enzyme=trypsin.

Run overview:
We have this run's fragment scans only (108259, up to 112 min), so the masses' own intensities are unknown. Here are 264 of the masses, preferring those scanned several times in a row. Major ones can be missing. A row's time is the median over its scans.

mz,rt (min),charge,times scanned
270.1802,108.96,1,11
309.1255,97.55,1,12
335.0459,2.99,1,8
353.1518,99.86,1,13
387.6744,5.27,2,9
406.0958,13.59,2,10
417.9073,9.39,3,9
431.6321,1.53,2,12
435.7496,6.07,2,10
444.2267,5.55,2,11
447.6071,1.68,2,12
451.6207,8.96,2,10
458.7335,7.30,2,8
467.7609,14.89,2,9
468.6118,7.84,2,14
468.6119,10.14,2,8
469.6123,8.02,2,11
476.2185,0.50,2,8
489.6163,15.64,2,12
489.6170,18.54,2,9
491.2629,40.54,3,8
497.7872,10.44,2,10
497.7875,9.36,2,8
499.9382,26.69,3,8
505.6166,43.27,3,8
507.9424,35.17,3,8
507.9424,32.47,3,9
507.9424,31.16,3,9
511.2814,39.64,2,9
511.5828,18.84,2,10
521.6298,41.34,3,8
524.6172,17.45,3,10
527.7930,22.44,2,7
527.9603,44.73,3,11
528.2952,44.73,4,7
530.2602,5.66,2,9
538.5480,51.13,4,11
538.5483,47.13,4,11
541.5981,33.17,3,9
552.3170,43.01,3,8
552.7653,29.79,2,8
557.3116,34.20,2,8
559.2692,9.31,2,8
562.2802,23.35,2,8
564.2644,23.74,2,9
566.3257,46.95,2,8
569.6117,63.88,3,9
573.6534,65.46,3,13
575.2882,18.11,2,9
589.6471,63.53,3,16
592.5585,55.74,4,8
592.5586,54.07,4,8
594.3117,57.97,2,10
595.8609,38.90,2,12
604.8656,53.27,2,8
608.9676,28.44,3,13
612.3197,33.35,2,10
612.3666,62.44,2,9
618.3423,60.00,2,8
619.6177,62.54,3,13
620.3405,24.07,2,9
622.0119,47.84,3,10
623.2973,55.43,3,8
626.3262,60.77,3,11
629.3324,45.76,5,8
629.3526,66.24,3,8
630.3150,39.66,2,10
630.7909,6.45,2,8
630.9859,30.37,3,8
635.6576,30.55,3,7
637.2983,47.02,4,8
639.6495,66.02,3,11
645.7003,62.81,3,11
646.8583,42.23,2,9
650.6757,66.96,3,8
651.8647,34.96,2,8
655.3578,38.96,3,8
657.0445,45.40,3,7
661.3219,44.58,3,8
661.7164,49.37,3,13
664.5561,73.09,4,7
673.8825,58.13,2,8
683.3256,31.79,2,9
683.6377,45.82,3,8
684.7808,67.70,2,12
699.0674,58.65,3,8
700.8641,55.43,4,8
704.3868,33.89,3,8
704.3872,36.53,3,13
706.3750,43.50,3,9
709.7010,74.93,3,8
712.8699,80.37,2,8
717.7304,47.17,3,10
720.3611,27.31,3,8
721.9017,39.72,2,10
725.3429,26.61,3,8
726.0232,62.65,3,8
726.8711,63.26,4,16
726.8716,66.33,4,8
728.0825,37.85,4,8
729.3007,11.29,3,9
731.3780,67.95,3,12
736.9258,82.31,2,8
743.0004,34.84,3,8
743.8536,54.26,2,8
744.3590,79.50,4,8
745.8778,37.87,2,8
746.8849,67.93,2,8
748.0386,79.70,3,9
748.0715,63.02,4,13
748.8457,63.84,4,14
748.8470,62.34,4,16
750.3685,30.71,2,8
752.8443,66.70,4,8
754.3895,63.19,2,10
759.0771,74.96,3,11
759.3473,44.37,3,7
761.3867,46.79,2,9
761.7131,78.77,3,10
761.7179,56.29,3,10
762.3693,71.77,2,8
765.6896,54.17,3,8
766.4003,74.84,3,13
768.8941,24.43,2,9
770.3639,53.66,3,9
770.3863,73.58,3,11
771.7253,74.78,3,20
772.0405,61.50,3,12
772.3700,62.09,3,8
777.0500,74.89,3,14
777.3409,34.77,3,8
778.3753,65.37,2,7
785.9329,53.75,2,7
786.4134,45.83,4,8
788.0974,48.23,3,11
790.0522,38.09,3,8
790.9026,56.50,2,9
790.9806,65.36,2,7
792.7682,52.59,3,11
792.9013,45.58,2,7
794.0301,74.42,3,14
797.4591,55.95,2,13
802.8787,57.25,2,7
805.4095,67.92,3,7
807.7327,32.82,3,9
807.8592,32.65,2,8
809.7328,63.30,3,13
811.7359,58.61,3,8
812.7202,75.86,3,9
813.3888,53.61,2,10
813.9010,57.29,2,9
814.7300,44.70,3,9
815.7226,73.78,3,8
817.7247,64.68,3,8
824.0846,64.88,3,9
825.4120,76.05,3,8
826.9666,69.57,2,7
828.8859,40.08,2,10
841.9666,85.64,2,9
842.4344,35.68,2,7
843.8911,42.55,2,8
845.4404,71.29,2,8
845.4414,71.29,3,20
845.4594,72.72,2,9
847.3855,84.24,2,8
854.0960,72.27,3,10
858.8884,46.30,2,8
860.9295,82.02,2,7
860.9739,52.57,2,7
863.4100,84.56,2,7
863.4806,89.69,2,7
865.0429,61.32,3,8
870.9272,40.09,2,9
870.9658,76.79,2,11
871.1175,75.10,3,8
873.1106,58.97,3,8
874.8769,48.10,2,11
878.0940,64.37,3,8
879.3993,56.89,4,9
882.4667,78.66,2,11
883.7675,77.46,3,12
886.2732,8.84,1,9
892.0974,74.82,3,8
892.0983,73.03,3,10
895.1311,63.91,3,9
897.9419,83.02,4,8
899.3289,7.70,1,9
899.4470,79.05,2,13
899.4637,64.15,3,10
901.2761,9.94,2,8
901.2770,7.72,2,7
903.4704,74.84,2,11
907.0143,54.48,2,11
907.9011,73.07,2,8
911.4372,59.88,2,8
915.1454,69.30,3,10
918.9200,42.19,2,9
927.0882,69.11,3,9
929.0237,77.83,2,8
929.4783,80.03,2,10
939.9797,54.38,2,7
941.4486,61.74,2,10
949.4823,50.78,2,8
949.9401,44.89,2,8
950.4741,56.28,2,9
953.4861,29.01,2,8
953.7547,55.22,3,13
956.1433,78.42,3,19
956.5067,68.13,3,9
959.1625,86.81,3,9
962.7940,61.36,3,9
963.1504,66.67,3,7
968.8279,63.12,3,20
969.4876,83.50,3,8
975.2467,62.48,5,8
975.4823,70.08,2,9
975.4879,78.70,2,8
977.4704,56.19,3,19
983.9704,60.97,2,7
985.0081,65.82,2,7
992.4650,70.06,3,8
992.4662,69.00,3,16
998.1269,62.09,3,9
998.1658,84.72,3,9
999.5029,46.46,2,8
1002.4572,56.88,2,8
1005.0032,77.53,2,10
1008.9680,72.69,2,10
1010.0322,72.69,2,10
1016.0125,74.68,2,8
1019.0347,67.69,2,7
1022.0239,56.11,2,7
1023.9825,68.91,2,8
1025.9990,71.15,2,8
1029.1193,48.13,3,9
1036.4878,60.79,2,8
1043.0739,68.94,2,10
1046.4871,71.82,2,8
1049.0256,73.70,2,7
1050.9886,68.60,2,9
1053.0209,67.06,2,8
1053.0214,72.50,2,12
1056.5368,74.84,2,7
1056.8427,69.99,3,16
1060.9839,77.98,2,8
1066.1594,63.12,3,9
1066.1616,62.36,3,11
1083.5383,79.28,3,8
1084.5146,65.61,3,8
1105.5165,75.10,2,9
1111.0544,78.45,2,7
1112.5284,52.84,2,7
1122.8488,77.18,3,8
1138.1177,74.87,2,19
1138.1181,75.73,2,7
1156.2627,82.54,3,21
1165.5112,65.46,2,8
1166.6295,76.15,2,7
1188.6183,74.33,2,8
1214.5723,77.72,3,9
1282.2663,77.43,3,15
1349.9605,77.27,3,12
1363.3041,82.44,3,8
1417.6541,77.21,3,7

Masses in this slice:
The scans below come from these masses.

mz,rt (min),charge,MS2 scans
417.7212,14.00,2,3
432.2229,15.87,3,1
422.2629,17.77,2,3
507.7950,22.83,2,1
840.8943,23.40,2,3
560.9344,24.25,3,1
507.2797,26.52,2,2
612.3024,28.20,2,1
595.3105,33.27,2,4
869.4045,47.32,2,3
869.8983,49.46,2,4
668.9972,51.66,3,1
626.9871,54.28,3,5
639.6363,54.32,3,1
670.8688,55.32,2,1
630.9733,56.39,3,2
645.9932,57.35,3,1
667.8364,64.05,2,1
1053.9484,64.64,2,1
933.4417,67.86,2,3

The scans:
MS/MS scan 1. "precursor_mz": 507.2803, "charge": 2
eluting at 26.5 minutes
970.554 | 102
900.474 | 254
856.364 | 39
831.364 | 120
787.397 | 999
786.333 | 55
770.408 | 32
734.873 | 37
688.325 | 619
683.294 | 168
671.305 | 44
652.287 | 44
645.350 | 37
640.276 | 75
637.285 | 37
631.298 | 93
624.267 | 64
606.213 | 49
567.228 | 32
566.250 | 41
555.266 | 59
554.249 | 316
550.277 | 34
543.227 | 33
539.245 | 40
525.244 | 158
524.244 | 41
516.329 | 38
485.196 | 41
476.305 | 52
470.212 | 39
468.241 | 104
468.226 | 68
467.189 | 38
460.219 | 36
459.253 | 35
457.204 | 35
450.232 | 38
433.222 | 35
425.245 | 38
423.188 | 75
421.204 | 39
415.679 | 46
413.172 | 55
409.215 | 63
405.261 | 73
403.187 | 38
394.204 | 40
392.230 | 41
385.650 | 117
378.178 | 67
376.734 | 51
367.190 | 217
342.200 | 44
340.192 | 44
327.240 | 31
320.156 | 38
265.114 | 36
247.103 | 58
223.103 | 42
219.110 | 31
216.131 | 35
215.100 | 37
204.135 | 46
Ion assignments: none
Proposed sequence: not identified

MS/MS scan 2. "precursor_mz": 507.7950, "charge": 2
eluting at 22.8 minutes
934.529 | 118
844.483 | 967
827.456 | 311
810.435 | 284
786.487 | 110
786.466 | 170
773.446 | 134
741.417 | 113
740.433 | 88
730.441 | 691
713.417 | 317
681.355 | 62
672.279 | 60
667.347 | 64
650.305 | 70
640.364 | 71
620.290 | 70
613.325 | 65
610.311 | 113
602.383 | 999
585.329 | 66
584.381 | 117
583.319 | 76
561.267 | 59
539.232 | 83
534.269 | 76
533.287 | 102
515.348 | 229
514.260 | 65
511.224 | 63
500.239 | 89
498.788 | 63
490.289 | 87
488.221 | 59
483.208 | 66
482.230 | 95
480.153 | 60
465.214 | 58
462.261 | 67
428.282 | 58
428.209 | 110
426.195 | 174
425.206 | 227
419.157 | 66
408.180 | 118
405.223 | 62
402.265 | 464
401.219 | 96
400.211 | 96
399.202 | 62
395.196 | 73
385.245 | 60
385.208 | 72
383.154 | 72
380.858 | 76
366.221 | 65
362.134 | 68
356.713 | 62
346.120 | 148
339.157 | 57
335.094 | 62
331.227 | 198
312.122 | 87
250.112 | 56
Ion assignments:
* 331.227 = y3 +LAK
* 402.265 = y4 +A
* 515.348 = y5 +I
* 602.383 = y6 +S
* 730.441 = y7 +Q
* 844.483 = y8 +N
* 500.239 = b5
* 613.325 = b6 +I
* 385.245 = y4-NH3
* 584.381 = y6-H2O
* 713.417 = y7-NH3
* 356.713 = y7-H2O²⁺
* 827.456 = y8-NH3
* 395.196 = b4-H2O
* 482.230 = b5-H2O
* 483.208 = b5-NH3
* 585.329 = a6
* 498.788 = precursor-H2O²⁺
Proposed sequence: GLNQSIALAK (probable)

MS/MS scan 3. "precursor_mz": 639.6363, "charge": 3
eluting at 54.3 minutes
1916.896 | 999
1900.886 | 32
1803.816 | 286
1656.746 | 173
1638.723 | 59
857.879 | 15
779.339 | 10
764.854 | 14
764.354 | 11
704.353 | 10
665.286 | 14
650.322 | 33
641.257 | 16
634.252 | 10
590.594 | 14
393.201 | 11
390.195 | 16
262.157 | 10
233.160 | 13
Ion assignments:
* 764.354 = y14²⁺
* 1656.746 = y15 +E
* 1803.816 = y16 +F
* 390.195 = b3 +IFE
* 779.339 = b13²⁺
* 1638.723 = y15-H2O
* 233.160 = a2
* 1916.896 = precursor
* 764.854 = y14²⁺ M+1
Proposed sequence: IFENDPFAKLDQTGVGK plus a calcium ion in place of two protons (+37.947 Da), site not determined (uncertain)

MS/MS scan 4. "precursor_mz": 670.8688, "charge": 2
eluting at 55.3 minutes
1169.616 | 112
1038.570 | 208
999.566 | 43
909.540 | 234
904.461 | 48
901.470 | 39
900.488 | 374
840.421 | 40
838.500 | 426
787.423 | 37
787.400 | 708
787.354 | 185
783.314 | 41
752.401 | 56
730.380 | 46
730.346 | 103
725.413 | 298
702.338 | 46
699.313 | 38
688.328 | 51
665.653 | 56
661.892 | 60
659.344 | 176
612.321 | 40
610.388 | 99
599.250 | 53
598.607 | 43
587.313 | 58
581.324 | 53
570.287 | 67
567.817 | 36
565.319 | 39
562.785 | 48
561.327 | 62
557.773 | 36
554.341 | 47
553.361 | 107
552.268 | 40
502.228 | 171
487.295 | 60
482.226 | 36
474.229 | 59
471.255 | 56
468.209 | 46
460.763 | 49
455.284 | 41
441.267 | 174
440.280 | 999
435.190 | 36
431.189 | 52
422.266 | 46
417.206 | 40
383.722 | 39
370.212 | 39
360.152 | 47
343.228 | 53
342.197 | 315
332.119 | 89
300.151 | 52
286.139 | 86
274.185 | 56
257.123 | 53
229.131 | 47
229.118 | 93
Ion assignments:
* 274.185 = y2 +VR
* 487.295 = y5 +GGV
* 659.344 = y7 +GD
* 730.380 = y8 +A
* 787.400 = y9 +G
* 900.488 = y10 +I
* 999.566 = y11 +V
* 229.118 = b2 +DI
* 342.197 = b3 +L
* 441.267 = b4 +V
* 554.341 = b5 +I
Proposed sequence: DILVIGAGDGGVVR (secure)
Likely co-fragmented peptide: AVMEALDGLPPVK, 2+, precursor 670.36. Ions: b5 502.228, y6 610.388, y7 725.413, y8 838.500, y9 909.540, y10 1038.570, y11 1169.616

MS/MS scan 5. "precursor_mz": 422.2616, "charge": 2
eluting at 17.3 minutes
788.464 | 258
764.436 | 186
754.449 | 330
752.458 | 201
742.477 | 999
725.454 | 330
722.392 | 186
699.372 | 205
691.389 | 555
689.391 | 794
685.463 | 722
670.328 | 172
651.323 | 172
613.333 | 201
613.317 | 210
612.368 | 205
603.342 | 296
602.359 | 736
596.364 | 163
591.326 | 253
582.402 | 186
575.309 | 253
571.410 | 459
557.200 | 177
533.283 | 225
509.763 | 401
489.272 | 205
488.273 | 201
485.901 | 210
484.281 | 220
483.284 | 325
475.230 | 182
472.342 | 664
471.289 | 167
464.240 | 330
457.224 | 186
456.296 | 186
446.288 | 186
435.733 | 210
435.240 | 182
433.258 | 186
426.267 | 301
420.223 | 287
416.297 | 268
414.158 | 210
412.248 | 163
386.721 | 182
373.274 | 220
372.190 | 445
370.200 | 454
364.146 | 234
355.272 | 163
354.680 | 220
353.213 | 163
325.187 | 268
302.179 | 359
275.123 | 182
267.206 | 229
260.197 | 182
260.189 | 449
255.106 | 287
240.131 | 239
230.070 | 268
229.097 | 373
Ion assignments:
* 260.197 = y2 +LK
* 373.274 = y3 +I
* 472.342 = y4 +V
* 571.410 = y5 +V
* 685.463 = y6 +N
* 742.477 = y7 +G
* 372.190 = b4
* 725.454 = y7-NH3
* 255.106 = b3-H2O
* 426.267 = int. NVVI
Proposed sequence: TGNVVILK (probable)

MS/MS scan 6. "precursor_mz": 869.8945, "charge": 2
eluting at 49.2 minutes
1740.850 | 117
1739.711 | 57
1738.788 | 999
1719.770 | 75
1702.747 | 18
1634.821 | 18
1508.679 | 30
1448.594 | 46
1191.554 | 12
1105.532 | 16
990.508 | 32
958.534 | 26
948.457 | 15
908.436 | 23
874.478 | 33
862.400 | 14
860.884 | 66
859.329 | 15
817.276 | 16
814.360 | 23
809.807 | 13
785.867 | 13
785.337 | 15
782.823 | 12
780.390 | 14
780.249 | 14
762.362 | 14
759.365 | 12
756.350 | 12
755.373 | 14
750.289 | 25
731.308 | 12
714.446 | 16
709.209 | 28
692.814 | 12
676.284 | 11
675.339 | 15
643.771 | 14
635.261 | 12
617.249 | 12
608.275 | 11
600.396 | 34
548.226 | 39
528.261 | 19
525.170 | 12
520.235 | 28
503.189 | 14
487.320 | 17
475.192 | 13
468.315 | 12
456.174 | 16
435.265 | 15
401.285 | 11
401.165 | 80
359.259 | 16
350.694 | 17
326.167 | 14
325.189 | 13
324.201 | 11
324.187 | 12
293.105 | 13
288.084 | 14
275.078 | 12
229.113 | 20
Ion assignments:
* 359.259 = y3 +IVK
* 487.320 = y4 +Q
* 600.396 = y5 +I
* 714.446 = y6 +N
* 874.478 = y7 +C[Carbamidomethyl]
* 1191.554 = y10 +SN[Deamidated]D
* 401.165 = b4
* 548.226 = b5 +F
* 635.261 = b6 +S
* 750.289 = b7 +N[Deamidated]
* 617.249 = b6-H2O
* 520.235 = a5
* 860.884 = precursor-H2O²⁺
* 1738.788 = precursor
Proposed sequence: IGDDFSN[Deamidated]DC[Carbamidomethyl]NIQIVK (probable)

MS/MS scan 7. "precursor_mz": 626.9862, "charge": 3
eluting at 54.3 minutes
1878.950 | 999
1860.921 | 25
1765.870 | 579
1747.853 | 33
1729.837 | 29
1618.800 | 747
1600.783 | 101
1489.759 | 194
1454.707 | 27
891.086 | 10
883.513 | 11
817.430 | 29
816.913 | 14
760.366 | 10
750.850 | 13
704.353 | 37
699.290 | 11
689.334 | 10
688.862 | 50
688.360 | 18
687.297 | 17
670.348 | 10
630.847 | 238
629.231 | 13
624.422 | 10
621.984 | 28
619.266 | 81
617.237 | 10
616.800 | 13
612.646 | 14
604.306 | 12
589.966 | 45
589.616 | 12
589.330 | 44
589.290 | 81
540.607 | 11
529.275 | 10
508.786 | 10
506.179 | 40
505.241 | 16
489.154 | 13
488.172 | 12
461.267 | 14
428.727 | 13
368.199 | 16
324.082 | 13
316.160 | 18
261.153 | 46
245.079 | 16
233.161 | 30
Ion assignments:
* 461.267 = y5
* 589.330 = y6 +Q
* 704.353 = y7 +D
* 817.430 = y8 +L
* 508.786 = y10²⁺ +AK
* 630.847 = y12²⁺ +PF
* 688.360 = y13²⁺ +D
* 1489.759 = y14 +N
* 1618.800 = y15 +E
* 1765.870 = y16 +F
* 589.290 = y16³⁺
* 261.153 = b2 +IF
* 619.266 = b5 +END
* 760.366 = b13²⁺
* 1600.783 = y15-H2O
* 1747.853 = y16-H2O
* 699.290 = b6-NH3
* 233.161 = a2
* 1878.950 = precursor
Proposed sequence: IFENDPFAKLDQTGVGK (secure)

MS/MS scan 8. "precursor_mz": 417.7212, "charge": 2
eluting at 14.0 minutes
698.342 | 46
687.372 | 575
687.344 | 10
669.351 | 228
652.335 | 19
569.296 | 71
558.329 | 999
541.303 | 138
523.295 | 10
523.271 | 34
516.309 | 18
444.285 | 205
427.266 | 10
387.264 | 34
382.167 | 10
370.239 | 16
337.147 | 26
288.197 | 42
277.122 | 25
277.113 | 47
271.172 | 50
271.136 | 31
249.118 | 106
Ion assignments:
* 288.197 = y2 +LR
* 387.264 = y3 +V
* 444.285 = y4 +G
* 558.329 = y5 +N
* 687.372 = y6 +E
* 277.122 = b2 +FE
* 271.172 = y2-NH3
* 370.239 = y3-NH3
* 427.266 = y4-NH3
* 541.303 = y5-NH3
* 669.351 = y6-H2O
* 249.118 = a2
* 271.136 = int. NGV
Proposed sequence: FENGVLR (secure)

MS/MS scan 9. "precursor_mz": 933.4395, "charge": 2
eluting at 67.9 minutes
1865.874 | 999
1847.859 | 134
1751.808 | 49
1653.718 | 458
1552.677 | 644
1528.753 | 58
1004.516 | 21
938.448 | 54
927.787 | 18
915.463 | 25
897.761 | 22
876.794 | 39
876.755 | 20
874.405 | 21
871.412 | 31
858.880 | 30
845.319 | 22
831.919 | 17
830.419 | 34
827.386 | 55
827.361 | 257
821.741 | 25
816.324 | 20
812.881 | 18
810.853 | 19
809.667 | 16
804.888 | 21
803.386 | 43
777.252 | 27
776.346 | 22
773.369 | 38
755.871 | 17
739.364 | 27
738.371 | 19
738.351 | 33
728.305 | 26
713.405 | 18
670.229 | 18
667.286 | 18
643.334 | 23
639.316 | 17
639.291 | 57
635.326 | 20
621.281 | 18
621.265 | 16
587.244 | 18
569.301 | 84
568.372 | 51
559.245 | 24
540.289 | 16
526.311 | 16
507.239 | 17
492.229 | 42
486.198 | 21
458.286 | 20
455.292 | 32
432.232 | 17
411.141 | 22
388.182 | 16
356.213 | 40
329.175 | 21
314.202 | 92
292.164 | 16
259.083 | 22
Ion assignments:
* 492.229 = y4
* 639.291 = y5 +F
* 738.371 = y6 +V
* 938.448 = y8 +EA
* 728.305 = y12²⁺
* 1552.677 = y13 +P
* 1653.718 = y14 +T
* 827.361 = y14²⁺
* 314.202 = b3 +IVT
* 540.289 = b5 +PE
* 621.281 = y5-H2O
* 1865.874 = precursor
* 486.198 = int. PEQM
Proposed sequence: IVTPEQMEEAVFTDEK (probable)

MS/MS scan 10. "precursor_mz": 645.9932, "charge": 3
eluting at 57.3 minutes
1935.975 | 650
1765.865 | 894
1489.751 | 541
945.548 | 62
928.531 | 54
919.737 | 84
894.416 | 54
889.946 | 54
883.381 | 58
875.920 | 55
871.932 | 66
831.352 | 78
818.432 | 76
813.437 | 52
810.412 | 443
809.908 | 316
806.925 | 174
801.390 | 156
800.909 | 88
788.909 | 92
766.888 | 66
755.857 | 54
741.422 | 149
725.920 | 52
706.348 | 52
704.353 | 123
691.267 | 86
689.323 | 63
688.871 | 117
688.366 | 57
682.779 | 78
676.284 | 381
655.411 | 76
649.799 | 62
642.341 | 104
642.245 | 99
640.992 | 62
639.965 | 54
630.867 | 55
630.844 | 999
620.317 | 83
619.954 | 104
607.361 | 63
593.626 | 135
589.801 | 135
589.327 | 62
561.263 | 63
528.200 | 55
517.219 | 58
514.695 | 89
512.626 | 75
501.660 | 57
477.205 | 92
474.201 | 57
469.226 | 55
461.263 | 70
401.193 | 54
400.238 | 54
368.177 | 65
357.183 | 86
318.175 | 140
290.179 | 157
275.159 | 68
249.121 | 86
Against scan 7, the neutral mass is about 57.02 Da heavier. Shared peaks include scan 7's y5, y6, y7, y12²⁺, y13²⁺, y14 and y16. Moved by the same mass: scan 7's b2 to 318.175, b5 to 676.284.
Ion assignments:
* 461.263 = y5
* 589.327 = y6 +Q
* 704.353 = y7 +D
* 945.548 = y9 +KL
* 630.844 = y12²⁺ +PFA
* 688.366 = y13²⁺ +D
* 1489.751 = y14 +N
* 809.908 = y15²⁺ +E
* 1765.865 = y16 +F
* 318.175 = b2 +[Carbamidomethyl]-IF
* 561.263 = b4 +EN
* 676.284 = b5 +D
* 800.909 = y15-H2O²⁺
* 801.390 = y15-NH3²⁺
* 290.179 = a2
* 1935.975 = precursor
* 810.412 = y15²⁺ M+1
Proposed sequence: [Carbamidomethyl]-IFENDPFAKLDQTGVGK (favoured)

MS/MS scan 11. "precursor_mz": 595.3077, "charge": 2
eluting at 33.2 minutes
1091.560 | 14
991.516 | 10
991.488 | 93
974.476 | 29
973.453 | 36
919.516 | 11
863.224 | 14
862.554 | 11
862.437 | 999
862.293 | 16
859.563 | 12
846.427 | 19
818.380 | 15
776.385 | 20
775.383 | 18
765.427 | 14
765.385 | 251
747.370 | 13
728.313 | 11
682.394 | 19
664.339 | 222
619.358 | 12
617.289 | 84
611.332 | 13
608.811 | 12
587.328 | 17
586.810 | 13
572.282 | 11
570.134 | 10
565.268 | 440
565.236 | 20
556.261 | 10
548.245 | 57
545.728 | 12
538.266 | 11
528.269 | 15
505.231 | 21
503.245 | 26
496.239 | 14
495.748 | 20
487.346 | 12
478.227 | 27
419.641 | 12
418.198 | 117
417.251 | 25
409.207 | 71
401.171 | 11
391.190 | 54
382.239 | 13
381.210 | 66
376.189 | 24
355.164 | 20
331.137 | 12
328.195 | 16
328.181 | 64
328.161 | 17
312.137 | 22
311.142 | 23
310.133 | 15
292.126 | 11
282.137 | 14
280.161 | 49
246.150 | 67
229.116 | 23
Ion assignments:
* 246.150 = y2 +AR
* 418.198 = y4 +GD
* 565.268 = y5 +F
* 664.339 = y6 +V
* 765.385 = y7 +T
* 862.437 = y8 +P
* 991.488 = y9 +E
* 496.239 = y9²⁺
* 328.181 = b3 +VVE
* 401.171 = y4-NH3
* 548.245 = y5-NH3
* 747.370 = y7-H2O
* 973.453 = y9-H2O
* 974.476 = y9-NH3
* 586.810 = precursor-NH3²⁺
* 229.116 = int. VE
* 617.289 = int. PTVFGD
Proposed sequence: VVEPTVFGDAR (secure)

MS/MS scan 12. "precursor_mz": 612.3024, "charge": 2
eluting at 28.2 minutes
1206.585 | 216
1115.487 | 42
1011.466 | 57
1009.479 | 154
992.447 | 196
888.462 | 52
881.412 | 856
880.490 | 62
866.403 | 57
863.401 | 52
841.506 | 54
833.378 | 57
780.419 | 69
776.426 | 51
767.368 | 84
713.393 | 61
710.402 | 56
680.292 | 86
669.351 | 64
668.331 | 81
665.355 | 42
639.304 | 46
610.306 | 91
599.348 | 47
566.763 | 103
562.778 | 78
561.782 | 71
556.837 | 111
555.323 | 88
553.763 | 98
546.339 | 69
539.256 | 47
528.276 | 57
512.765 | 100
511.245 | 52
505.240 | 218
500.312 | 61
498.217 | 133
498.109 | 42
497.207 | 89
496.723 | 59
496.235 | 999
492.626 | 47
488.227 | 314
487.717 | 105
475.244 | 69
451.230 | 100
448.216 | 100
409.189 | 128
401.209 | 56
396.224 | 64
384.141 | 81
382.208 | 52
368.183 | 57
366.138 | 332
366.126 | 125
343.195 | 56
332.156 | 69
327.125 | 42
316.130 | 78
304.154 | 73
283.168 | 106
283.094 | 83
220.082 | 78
Ion assignments:
* 409.189 = y3 +MMK
* 767.368 = y7
* 881.412 = y9 +GG
* 1009.479 = y10 +Q
* 505.240 = y10²⁺
* 561.782 = y11²⁺ +L
* 343.195 = b3 +TLQ
* 863.401 = y9-H2O
* 992.447 = y10-NH3
* 496.235 = y10-H2O²⁺
* 496.723 = y10-NH3²⁺
* 382.208 = b4-H2O
Proposed sequence: TLQGGGTLSMMK (secure)

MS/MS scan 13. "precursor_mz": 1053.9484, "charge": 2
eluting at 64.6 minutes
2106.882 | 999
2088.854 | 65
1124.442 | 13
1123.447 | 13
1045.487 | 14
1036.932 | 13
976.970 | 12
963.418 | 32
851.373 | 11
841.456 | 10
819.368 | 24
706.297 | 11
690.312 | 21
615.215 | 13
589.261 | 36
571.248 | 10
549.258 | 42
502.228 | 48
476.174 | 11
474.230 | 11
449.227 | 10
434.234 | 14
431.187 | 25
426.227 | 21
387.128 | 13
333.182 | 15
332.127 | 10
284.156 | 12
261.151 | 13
Ion assignments:
* 434.234 = y3 +TWK
* 549.258 = y4 +D
* 963.418 = y8
* 1123.447 = y9 +C[Carbamidomethyl]
* 431.187 = b4
* 502.228 = b5 +A
* 589.261 = b6 +S
* 690.312 = b7 +T
* 571.248 = b6-H2O
* 819.368 = b8-H2O
* 2106.882 = precursor
* 1124.442 = y9 M+1
Proposed sequence: LGMEASTFFC[Carbamidomethyl]NDNADTWK (probable)

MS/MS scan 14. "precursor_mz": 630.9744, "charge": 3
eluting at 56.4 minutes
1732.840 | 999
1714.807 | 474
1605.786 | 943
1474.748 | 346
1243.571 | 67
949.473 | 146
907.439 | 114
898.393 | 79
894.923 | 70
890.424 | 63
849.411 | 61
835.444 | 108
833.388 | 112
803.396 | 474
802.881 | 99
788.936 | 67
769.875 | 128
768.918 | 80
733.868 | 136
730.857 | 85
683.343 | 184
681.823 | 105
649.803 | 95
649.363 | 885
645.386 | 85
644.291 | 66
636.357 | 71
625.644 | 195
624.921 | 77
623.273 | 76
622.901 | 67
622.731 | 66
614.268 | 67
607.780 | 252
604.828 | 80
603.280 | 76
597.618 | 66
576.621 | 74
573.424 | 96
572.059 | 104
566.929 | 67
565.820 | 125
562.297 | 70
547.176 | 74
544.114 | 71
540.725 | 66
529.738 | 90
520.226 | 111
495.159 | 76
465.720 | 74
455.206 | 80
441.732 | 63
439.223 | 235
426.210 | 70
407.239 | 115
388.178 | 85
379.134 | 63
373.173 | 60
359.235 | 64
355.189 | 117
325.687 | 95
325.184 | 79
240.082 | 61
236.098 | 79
Ion assignments:
* 439.223 = y3 +YTR
* 649.363 = y5 +PI
* 325.184 = y5²⁺
* 835.444 = y6 +W
* 949.473 = y7 +N
* 681.823 = y10²⁺ +FHE
* 802.881 = y12²⁺ +EL
* 1732.840 = y13 +Q
* 1714.807 = y13-H2O
* 520.226 = b9-NH3²⁺
Proposed sequence: SAQELFHENWPIYTR (secure)

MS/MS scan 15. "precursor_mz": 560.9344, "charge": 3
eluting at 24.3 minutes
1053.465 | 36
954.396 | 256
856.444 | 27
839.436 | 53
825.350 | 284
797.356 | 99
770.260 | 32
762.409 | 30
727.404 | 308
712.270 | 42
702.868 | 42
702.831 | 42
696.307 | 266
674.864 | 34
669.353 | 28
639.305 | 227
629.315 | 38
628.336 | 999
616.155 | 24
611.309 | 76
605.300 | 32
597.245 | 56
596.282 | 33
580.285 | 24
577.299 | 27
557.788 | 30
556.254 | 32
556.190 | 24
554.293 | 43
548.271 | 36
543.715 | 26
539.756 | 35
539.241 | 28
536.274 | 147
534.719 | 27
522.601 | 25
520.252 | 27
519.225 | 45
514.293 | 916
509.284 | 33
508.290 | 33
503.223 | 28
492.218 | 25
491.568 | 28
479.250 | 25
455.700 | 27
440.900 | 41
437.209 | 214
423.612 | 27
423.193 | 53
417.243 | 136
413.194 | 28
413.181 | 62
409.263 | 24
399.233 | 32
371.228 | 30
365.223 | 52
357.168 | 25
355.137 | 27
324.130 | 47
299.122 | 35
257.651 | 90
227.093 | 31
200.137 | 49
Ion assignments:
* 417.243 = y3 +EIR
* 514.293 = y4 +P
* 257.651 = y4²⁺
* 628.336 = y5 +N
* 727.404 = y6 +V
* 856.444 = y7 +E
* 437.209 = b4
* 536.274 = b5 +V
* 696.307 = b6 +C[Carbamidomethyl]
* 825.350 = b7 +E
* 413.181 = b7²⁺
* 954.396 = b8 +E
* 1053.465 = b9 +V
* 399.233 = y3-H2O
* 611.309 = y5-NH3
* 797.356 = a7
* 324.130 = int. AHD
* 423.193 = int. AHDV
Proposed sequence: IAHDVC[Carbamidomethyl]EEVNPEIR (secure)

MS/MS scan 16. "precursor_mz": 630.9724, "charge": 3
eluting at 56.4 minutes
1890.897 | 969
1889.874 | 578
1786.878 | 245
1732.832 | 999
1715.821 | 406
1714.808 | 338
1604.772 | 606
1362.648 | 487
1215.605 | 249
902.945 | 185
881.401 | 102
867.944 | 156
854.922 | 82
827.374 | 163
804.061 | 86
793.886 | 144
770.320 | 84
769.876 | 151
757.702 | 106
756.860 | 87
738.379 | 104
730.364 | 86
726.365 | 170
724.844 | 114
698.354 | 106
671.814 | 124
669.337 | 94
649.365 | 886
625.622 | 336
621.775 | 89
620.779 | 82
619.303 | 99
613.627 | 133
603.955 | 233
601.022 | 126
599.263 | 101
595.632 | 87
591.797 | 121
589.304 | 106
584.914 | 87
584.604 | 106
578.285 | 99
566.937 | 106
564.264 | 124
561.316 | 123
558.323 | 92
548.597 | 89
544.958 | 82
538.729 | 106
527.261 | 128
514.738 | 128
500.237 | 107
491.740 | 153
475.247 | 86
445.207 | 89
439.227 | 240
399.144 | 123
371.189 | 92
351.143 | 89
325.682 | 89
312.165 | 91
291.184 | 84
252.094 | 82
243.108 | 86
The same precursor as scan 14 and at about the same time. Recurring here: scan 14's y3, y5 and y13.
Ion assignments:
* 439.227 = y3 +YTR
* 649.365 = y5 +PI
* 475.247 = y7²⁺ +NW
* 1362.648 = y10 +FHE
* 738.379 = y11²⁺ +L
* 1604.772 = y12 +E
* 1732.832 = y13 +Q
* 578.285 = y13³⁺
* 621.775 = b10²⁺
* 793.886 = y12-H2O²⁺
* 1714.808 = y13-H2O
* 1715.821 = y13-NH3
* 399.144 = b4-NH3
* 1890.897 = precursor
* 371.189 = int. QEL
* 527.261 = int. ELFH
Proposed sequence: SAQELFHENWPIYTR (secure)

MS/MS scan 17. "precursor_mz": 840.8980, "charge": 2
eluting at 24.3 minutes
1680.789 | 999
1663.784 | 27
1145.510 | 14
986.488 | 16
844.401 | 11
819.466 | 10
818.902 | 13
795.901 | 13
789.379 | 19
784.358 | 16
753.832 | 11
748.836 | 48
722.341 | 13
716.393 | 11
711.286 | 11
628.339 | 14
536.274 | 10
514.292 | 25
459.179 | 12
Same neutral mass as scan 15, in a different charge state and at about the same time. Shared peaks include scan 15's b5, y4 and y5.
Ion assignments:
* 514.292 = y4
* 628.339 = y5 +N
* 1145.510 = y9
* 748.836 = y12²⁺ +HDV
* 784.358 = y13²⁺ +A
* 536.274 = b5
* 753.832 = b13²⁺
* 1680.789 = precursor
Proposed sequence: IAHDVC[Carbamidomethyl]EEVNPEIR (probable)

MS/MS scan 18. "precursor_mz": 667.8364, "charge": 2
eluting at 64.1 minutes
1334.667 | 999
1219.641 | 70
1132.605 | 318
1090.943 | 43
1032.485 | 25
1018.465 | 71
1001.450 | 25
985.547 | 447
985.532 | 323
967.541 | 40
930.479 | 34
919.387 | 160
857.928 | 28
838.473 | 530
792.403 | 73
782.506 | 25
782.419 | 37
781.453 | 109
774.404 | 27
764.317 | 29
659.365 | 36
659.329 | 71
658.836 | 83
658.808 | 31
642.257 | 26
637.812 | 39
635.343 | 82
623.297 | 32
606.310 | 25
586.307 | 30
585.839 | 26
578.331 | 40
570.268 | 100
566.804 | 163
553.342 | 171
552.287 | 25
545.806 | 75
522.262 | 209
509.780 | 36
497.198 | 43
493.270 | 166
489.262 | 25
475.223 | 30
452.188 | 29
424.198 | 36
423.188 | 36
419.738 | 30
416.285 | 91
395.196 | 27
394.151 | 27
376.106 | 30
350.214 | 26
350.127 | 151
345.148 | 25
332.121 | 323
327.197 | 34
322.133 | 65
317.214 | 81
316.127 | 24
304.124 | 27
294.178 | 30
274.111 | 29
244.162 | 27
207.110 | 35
Ion assignments:
* 317.214 = y3 +LGK
* 416.285 = y4 +V
* 553.342 = y5 +H
* 781.453 = y7 +DL
* 838.473 = y8 +G
* 419.738 = y8²⁺
* 985.547 = y9 +F
* 493.270 = y9²⁺
* 1132.605 = y10 +F
* 566.804 = y10²⁺
* 1219.641 = y11 +S
* 350.127 = b3 +DSF
* 497.198 = b4 +F
* 919.387 = b8
* 1018.465 = b9 +V
* 967.541 = y9-H2O
* 332.121 = b3-H2O
* 764.317 = b7-H2O
* 322.133 = a3
* 658.836 = precursor-H2O²⁺
* 659.329 = precursor-NH3²⁺
* 1334.667 = precursor
* 350.214 = int. LHV
Proposed sequence: DSFFGDLHVLGK (secure)

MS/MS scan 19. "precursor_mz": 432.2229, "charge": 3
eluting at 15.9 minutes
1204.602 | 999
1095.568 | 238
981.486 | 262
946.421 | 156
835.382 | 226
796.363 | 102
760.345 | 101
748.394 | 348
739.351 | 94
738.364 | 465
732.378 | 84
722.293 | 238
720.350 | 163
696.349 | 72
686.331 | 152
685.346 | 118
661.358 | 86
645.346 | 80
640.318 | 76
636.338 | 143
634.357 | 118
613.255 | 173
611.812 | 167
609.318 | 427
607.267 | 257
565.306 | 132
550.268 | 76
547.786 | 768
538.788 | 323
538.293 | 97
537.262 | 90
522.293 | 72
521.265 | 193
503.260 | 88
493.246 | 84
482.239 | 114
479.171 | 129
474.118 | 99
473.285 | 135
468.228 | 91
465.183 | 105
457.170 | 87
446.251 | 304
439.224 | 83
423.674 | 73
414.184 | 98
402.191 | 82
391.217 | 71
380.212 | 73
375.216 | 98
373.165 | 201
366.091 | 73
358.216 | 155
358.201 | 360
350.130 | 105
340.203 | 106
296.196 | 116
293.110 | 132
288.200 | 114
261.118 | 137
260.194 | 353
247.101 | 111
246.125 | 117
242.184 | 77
Ion assignments:
* 260.194 = y2 +IK
* 375.216 = y3 +D
* 446.251 = y4 +A
* 609.318 = y5 +Y
* 738.364 = y6 +E
* 981.486 = y8 +DK
* 547.786 = y9²⁺ +L
* 611.812 = y10²⁺ +Q
* 685.346 = b6
* 242.184 = y2-H2O
* 358.201 = y3-NH3
* 720.350 = y6-H2O
* 482.239 = y8-H2O²⁺
* 538.788 = y9-H2O²⁺
* 1204.602 = y10-H2O
* 538.293 = b5-H2O
* 293.110 = int. EY
* 350.130 = int. YAD
* 479.171 = int. EYAD
Proposed sequence: AQLDKEYADIK via the M+1 peak (secure)

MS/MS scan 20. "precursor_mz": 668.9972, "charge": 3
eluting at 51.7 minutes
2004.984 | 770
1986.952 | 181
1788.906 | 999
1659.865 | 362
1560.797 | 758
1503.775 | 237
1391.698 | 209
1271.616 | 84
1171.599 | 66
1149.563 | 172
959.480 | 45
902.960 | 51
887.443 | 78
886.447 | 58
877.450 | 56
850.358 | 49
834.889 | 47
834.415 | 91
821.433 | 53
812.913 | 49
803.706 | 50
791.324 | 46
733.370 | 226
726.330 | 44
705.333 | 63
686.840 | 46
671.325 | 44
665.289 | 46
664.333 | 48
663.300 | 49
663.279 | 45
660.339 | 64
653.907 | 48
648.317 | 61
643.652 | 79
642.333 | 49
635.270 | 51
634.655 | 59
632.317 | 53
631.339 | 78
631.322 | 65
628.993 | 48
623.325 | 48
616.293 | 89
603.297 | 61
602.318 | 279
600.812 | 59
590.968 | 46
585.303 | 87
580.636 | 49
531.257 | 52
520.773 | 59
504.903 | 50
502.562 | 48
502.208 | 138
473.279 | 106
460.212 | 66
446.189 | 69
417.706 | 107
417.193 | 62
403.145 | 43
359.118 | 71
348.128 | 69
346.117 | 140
Ion assignments:
* 473.279 = y4
* 602.318 = y5 +E
* 733.370 = y6 +M
* 834.415 = y7 +T
* 417.706 = y7²⁺
* 631.339 = y11²⁺
* 1503.775 = y13 +LE
* 1560.797 = y14 +G
* 1659.865 = y15 +V
* 1788.906 = y16 +E
* 959.480 = y17²⁺ +E
* 346.117 = b3 +SEE
* 502.208 = b5 +VG
* 1171.599 = b11
* 887.443 = b16²⁺
* 585.303 = y5-NH3
* 686.840 = y12-H2O²⁺
* 821.433 = y15-H2O²⁺
* 886.447 = y16-NH3²⁺
* 726.330 = b7-H2O
* 2004.984 = precursor
Proposed sequence: SEEVGLELKDATMEQLGR (secure)

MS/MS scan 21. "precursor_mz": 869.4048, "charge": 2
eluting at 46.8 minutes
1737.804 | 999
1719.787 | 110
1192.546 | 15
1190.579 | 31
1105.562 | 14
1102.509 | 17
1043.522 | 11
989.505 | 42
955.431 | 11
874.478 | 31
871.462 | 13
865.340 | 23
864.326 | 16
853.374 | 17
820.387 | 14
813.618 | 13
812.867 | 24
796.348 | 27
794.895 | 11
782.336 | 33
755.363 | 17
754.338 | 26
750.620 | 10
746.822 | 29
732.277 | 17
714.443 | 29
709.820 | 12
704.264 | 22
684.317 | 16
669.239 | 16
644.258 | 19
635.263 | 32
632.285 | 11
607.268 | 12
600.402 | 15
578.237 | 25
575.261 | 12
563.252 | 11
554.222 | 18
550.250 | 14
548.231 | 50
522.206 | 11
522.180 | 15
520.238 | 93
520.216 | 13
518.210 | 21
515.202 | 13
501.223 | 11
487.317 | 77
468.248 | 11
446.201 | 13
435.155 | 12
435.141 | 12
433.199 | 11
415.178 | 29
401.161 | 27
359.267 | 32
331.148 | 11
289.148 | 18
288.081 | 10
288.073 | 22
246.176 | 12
Relative to scan 6, this peptide measures about 0.98 Da lighter. The peaks in common include scan 6's b4, b5, b6, y3, y4, y5, y6 and y7. Moved by the same mass: scan 6's y10 to 1190.579.
Ion assignments:
* 246.176 = y2 +VK
* 359.267 = y3 +I
* 487.317 = y4 +Q
* 600.402 = y5 +I
* 714.443 = y6 +N
* 874.478 = y7 +C[Carbamidomethyl]
* 989.505 = y8 +D
* 1190.579 = y10 +SN
* 812.867 = y14²⁺
* 401.161 = b4
* 548.231 = b5 +F
* 635.263 = b6 +S
* 864.326 = b8 +ND
* 732.277 = b7-NH3
* 520.238 = a5
* 607.268 = a6
* 1737.804 = precursor
Proposed sequence: IGDDFSNDC[Carbamidomethyl]NIQIVK (secure)

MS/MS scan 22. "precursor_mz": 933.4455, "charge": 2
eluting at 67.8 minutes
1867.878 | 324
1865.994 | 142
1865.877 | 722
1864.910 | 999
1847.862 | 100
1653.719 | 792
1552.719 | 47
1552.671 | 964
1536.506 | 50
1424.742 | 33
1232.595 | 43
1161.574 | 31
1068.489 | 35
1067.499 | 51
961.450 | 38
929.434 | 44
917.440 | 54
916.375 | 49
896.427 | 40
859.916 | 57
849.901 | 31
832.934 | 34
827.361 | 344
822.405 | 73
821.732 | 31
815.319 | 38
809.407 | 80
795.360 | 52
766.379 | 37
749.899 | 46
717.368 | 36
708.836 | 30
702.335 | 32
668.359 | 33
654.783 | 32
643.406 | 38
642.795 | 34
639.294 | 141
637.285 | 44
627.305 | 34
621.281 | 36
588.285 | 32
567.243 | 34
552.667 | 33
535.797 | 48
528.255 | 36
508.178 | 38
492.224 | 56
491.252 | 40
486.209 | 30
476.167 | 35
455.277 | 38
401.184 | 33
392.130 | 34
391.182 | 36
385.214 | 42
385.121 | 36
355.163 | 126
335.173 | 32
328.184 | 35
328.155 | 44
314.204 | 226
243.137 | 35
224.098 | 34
The same precursor as scan 9 and at about the same time. Recurring here: that scan's b3, y4, y5, y13, y14 and y14²⁺.
Ion assignments:
* 391.182 = y3 +DEK
* 492.224 = y4 +T
* 639.294 = y5 +F
* 809.407 = y7 +AV
* 1067.499 = y9 +EE
* 1552.671 = y13
* 1653.719 = y14 +T
* 827.361 = y14²⁺
* 314.204 = b3 +IVT
* 668.359 = b6 +PEQ
* 621.281 = y5-H2O
* 654.783 = y11-H2O²⁺
* 1865.877 = precursor
Proposed sequence: IVTPEQMEEAVFTDEK (secure)

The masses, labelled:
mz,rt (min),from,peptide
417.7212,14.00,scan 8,FENGVLR
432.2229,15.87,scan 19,AQLDKEYADIK via the M+1 peak
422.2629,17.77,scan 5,TGNVVILK
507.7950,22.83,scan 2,GLNQSIALAK
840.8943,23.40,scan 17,IAHDVC[Carbamidomethyl]EEVNPEIR
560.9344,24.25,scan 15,IAHDVC[Carbamidomethyl]EEVNPEIR
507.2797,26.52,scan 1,unassigned
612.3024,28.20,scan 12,TLQGGGTLSMMK
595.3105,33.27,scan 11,VVEPTVFGDAR
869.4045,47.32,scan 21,IGDDFSNDC[Carbamidomethyl]NIQIVK
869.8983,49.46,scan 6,IGDDFSN[Deamidated]DC[Carbamidomethyl]NIQIVK
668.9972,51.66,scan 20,SEEVGLELKDATMEQLGR
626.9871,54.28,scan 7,IFENDPFAKLDQTGVGK
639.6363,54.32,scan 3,"IFENDPFAKLDQTGVGK, carrying a calcium ion in place of two protons (+37.947 Da) at an undetermined site (only a guess)"
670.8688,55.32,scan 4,DILVIGAGDGGVVR
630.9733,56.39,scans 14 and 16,SAQELFHENWPIYTR
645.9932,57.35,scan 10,[Carbamidomethyl]-IFENDPFAKLDQTGVGK (uncertain)
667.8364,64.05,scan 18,DSFFGDLHVLGK
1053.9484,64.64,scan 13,LGMEASTFFC[Carbamidomethyl]NDNADTWK
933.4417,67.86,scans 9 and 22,IVTPEQMEEAVFTDEK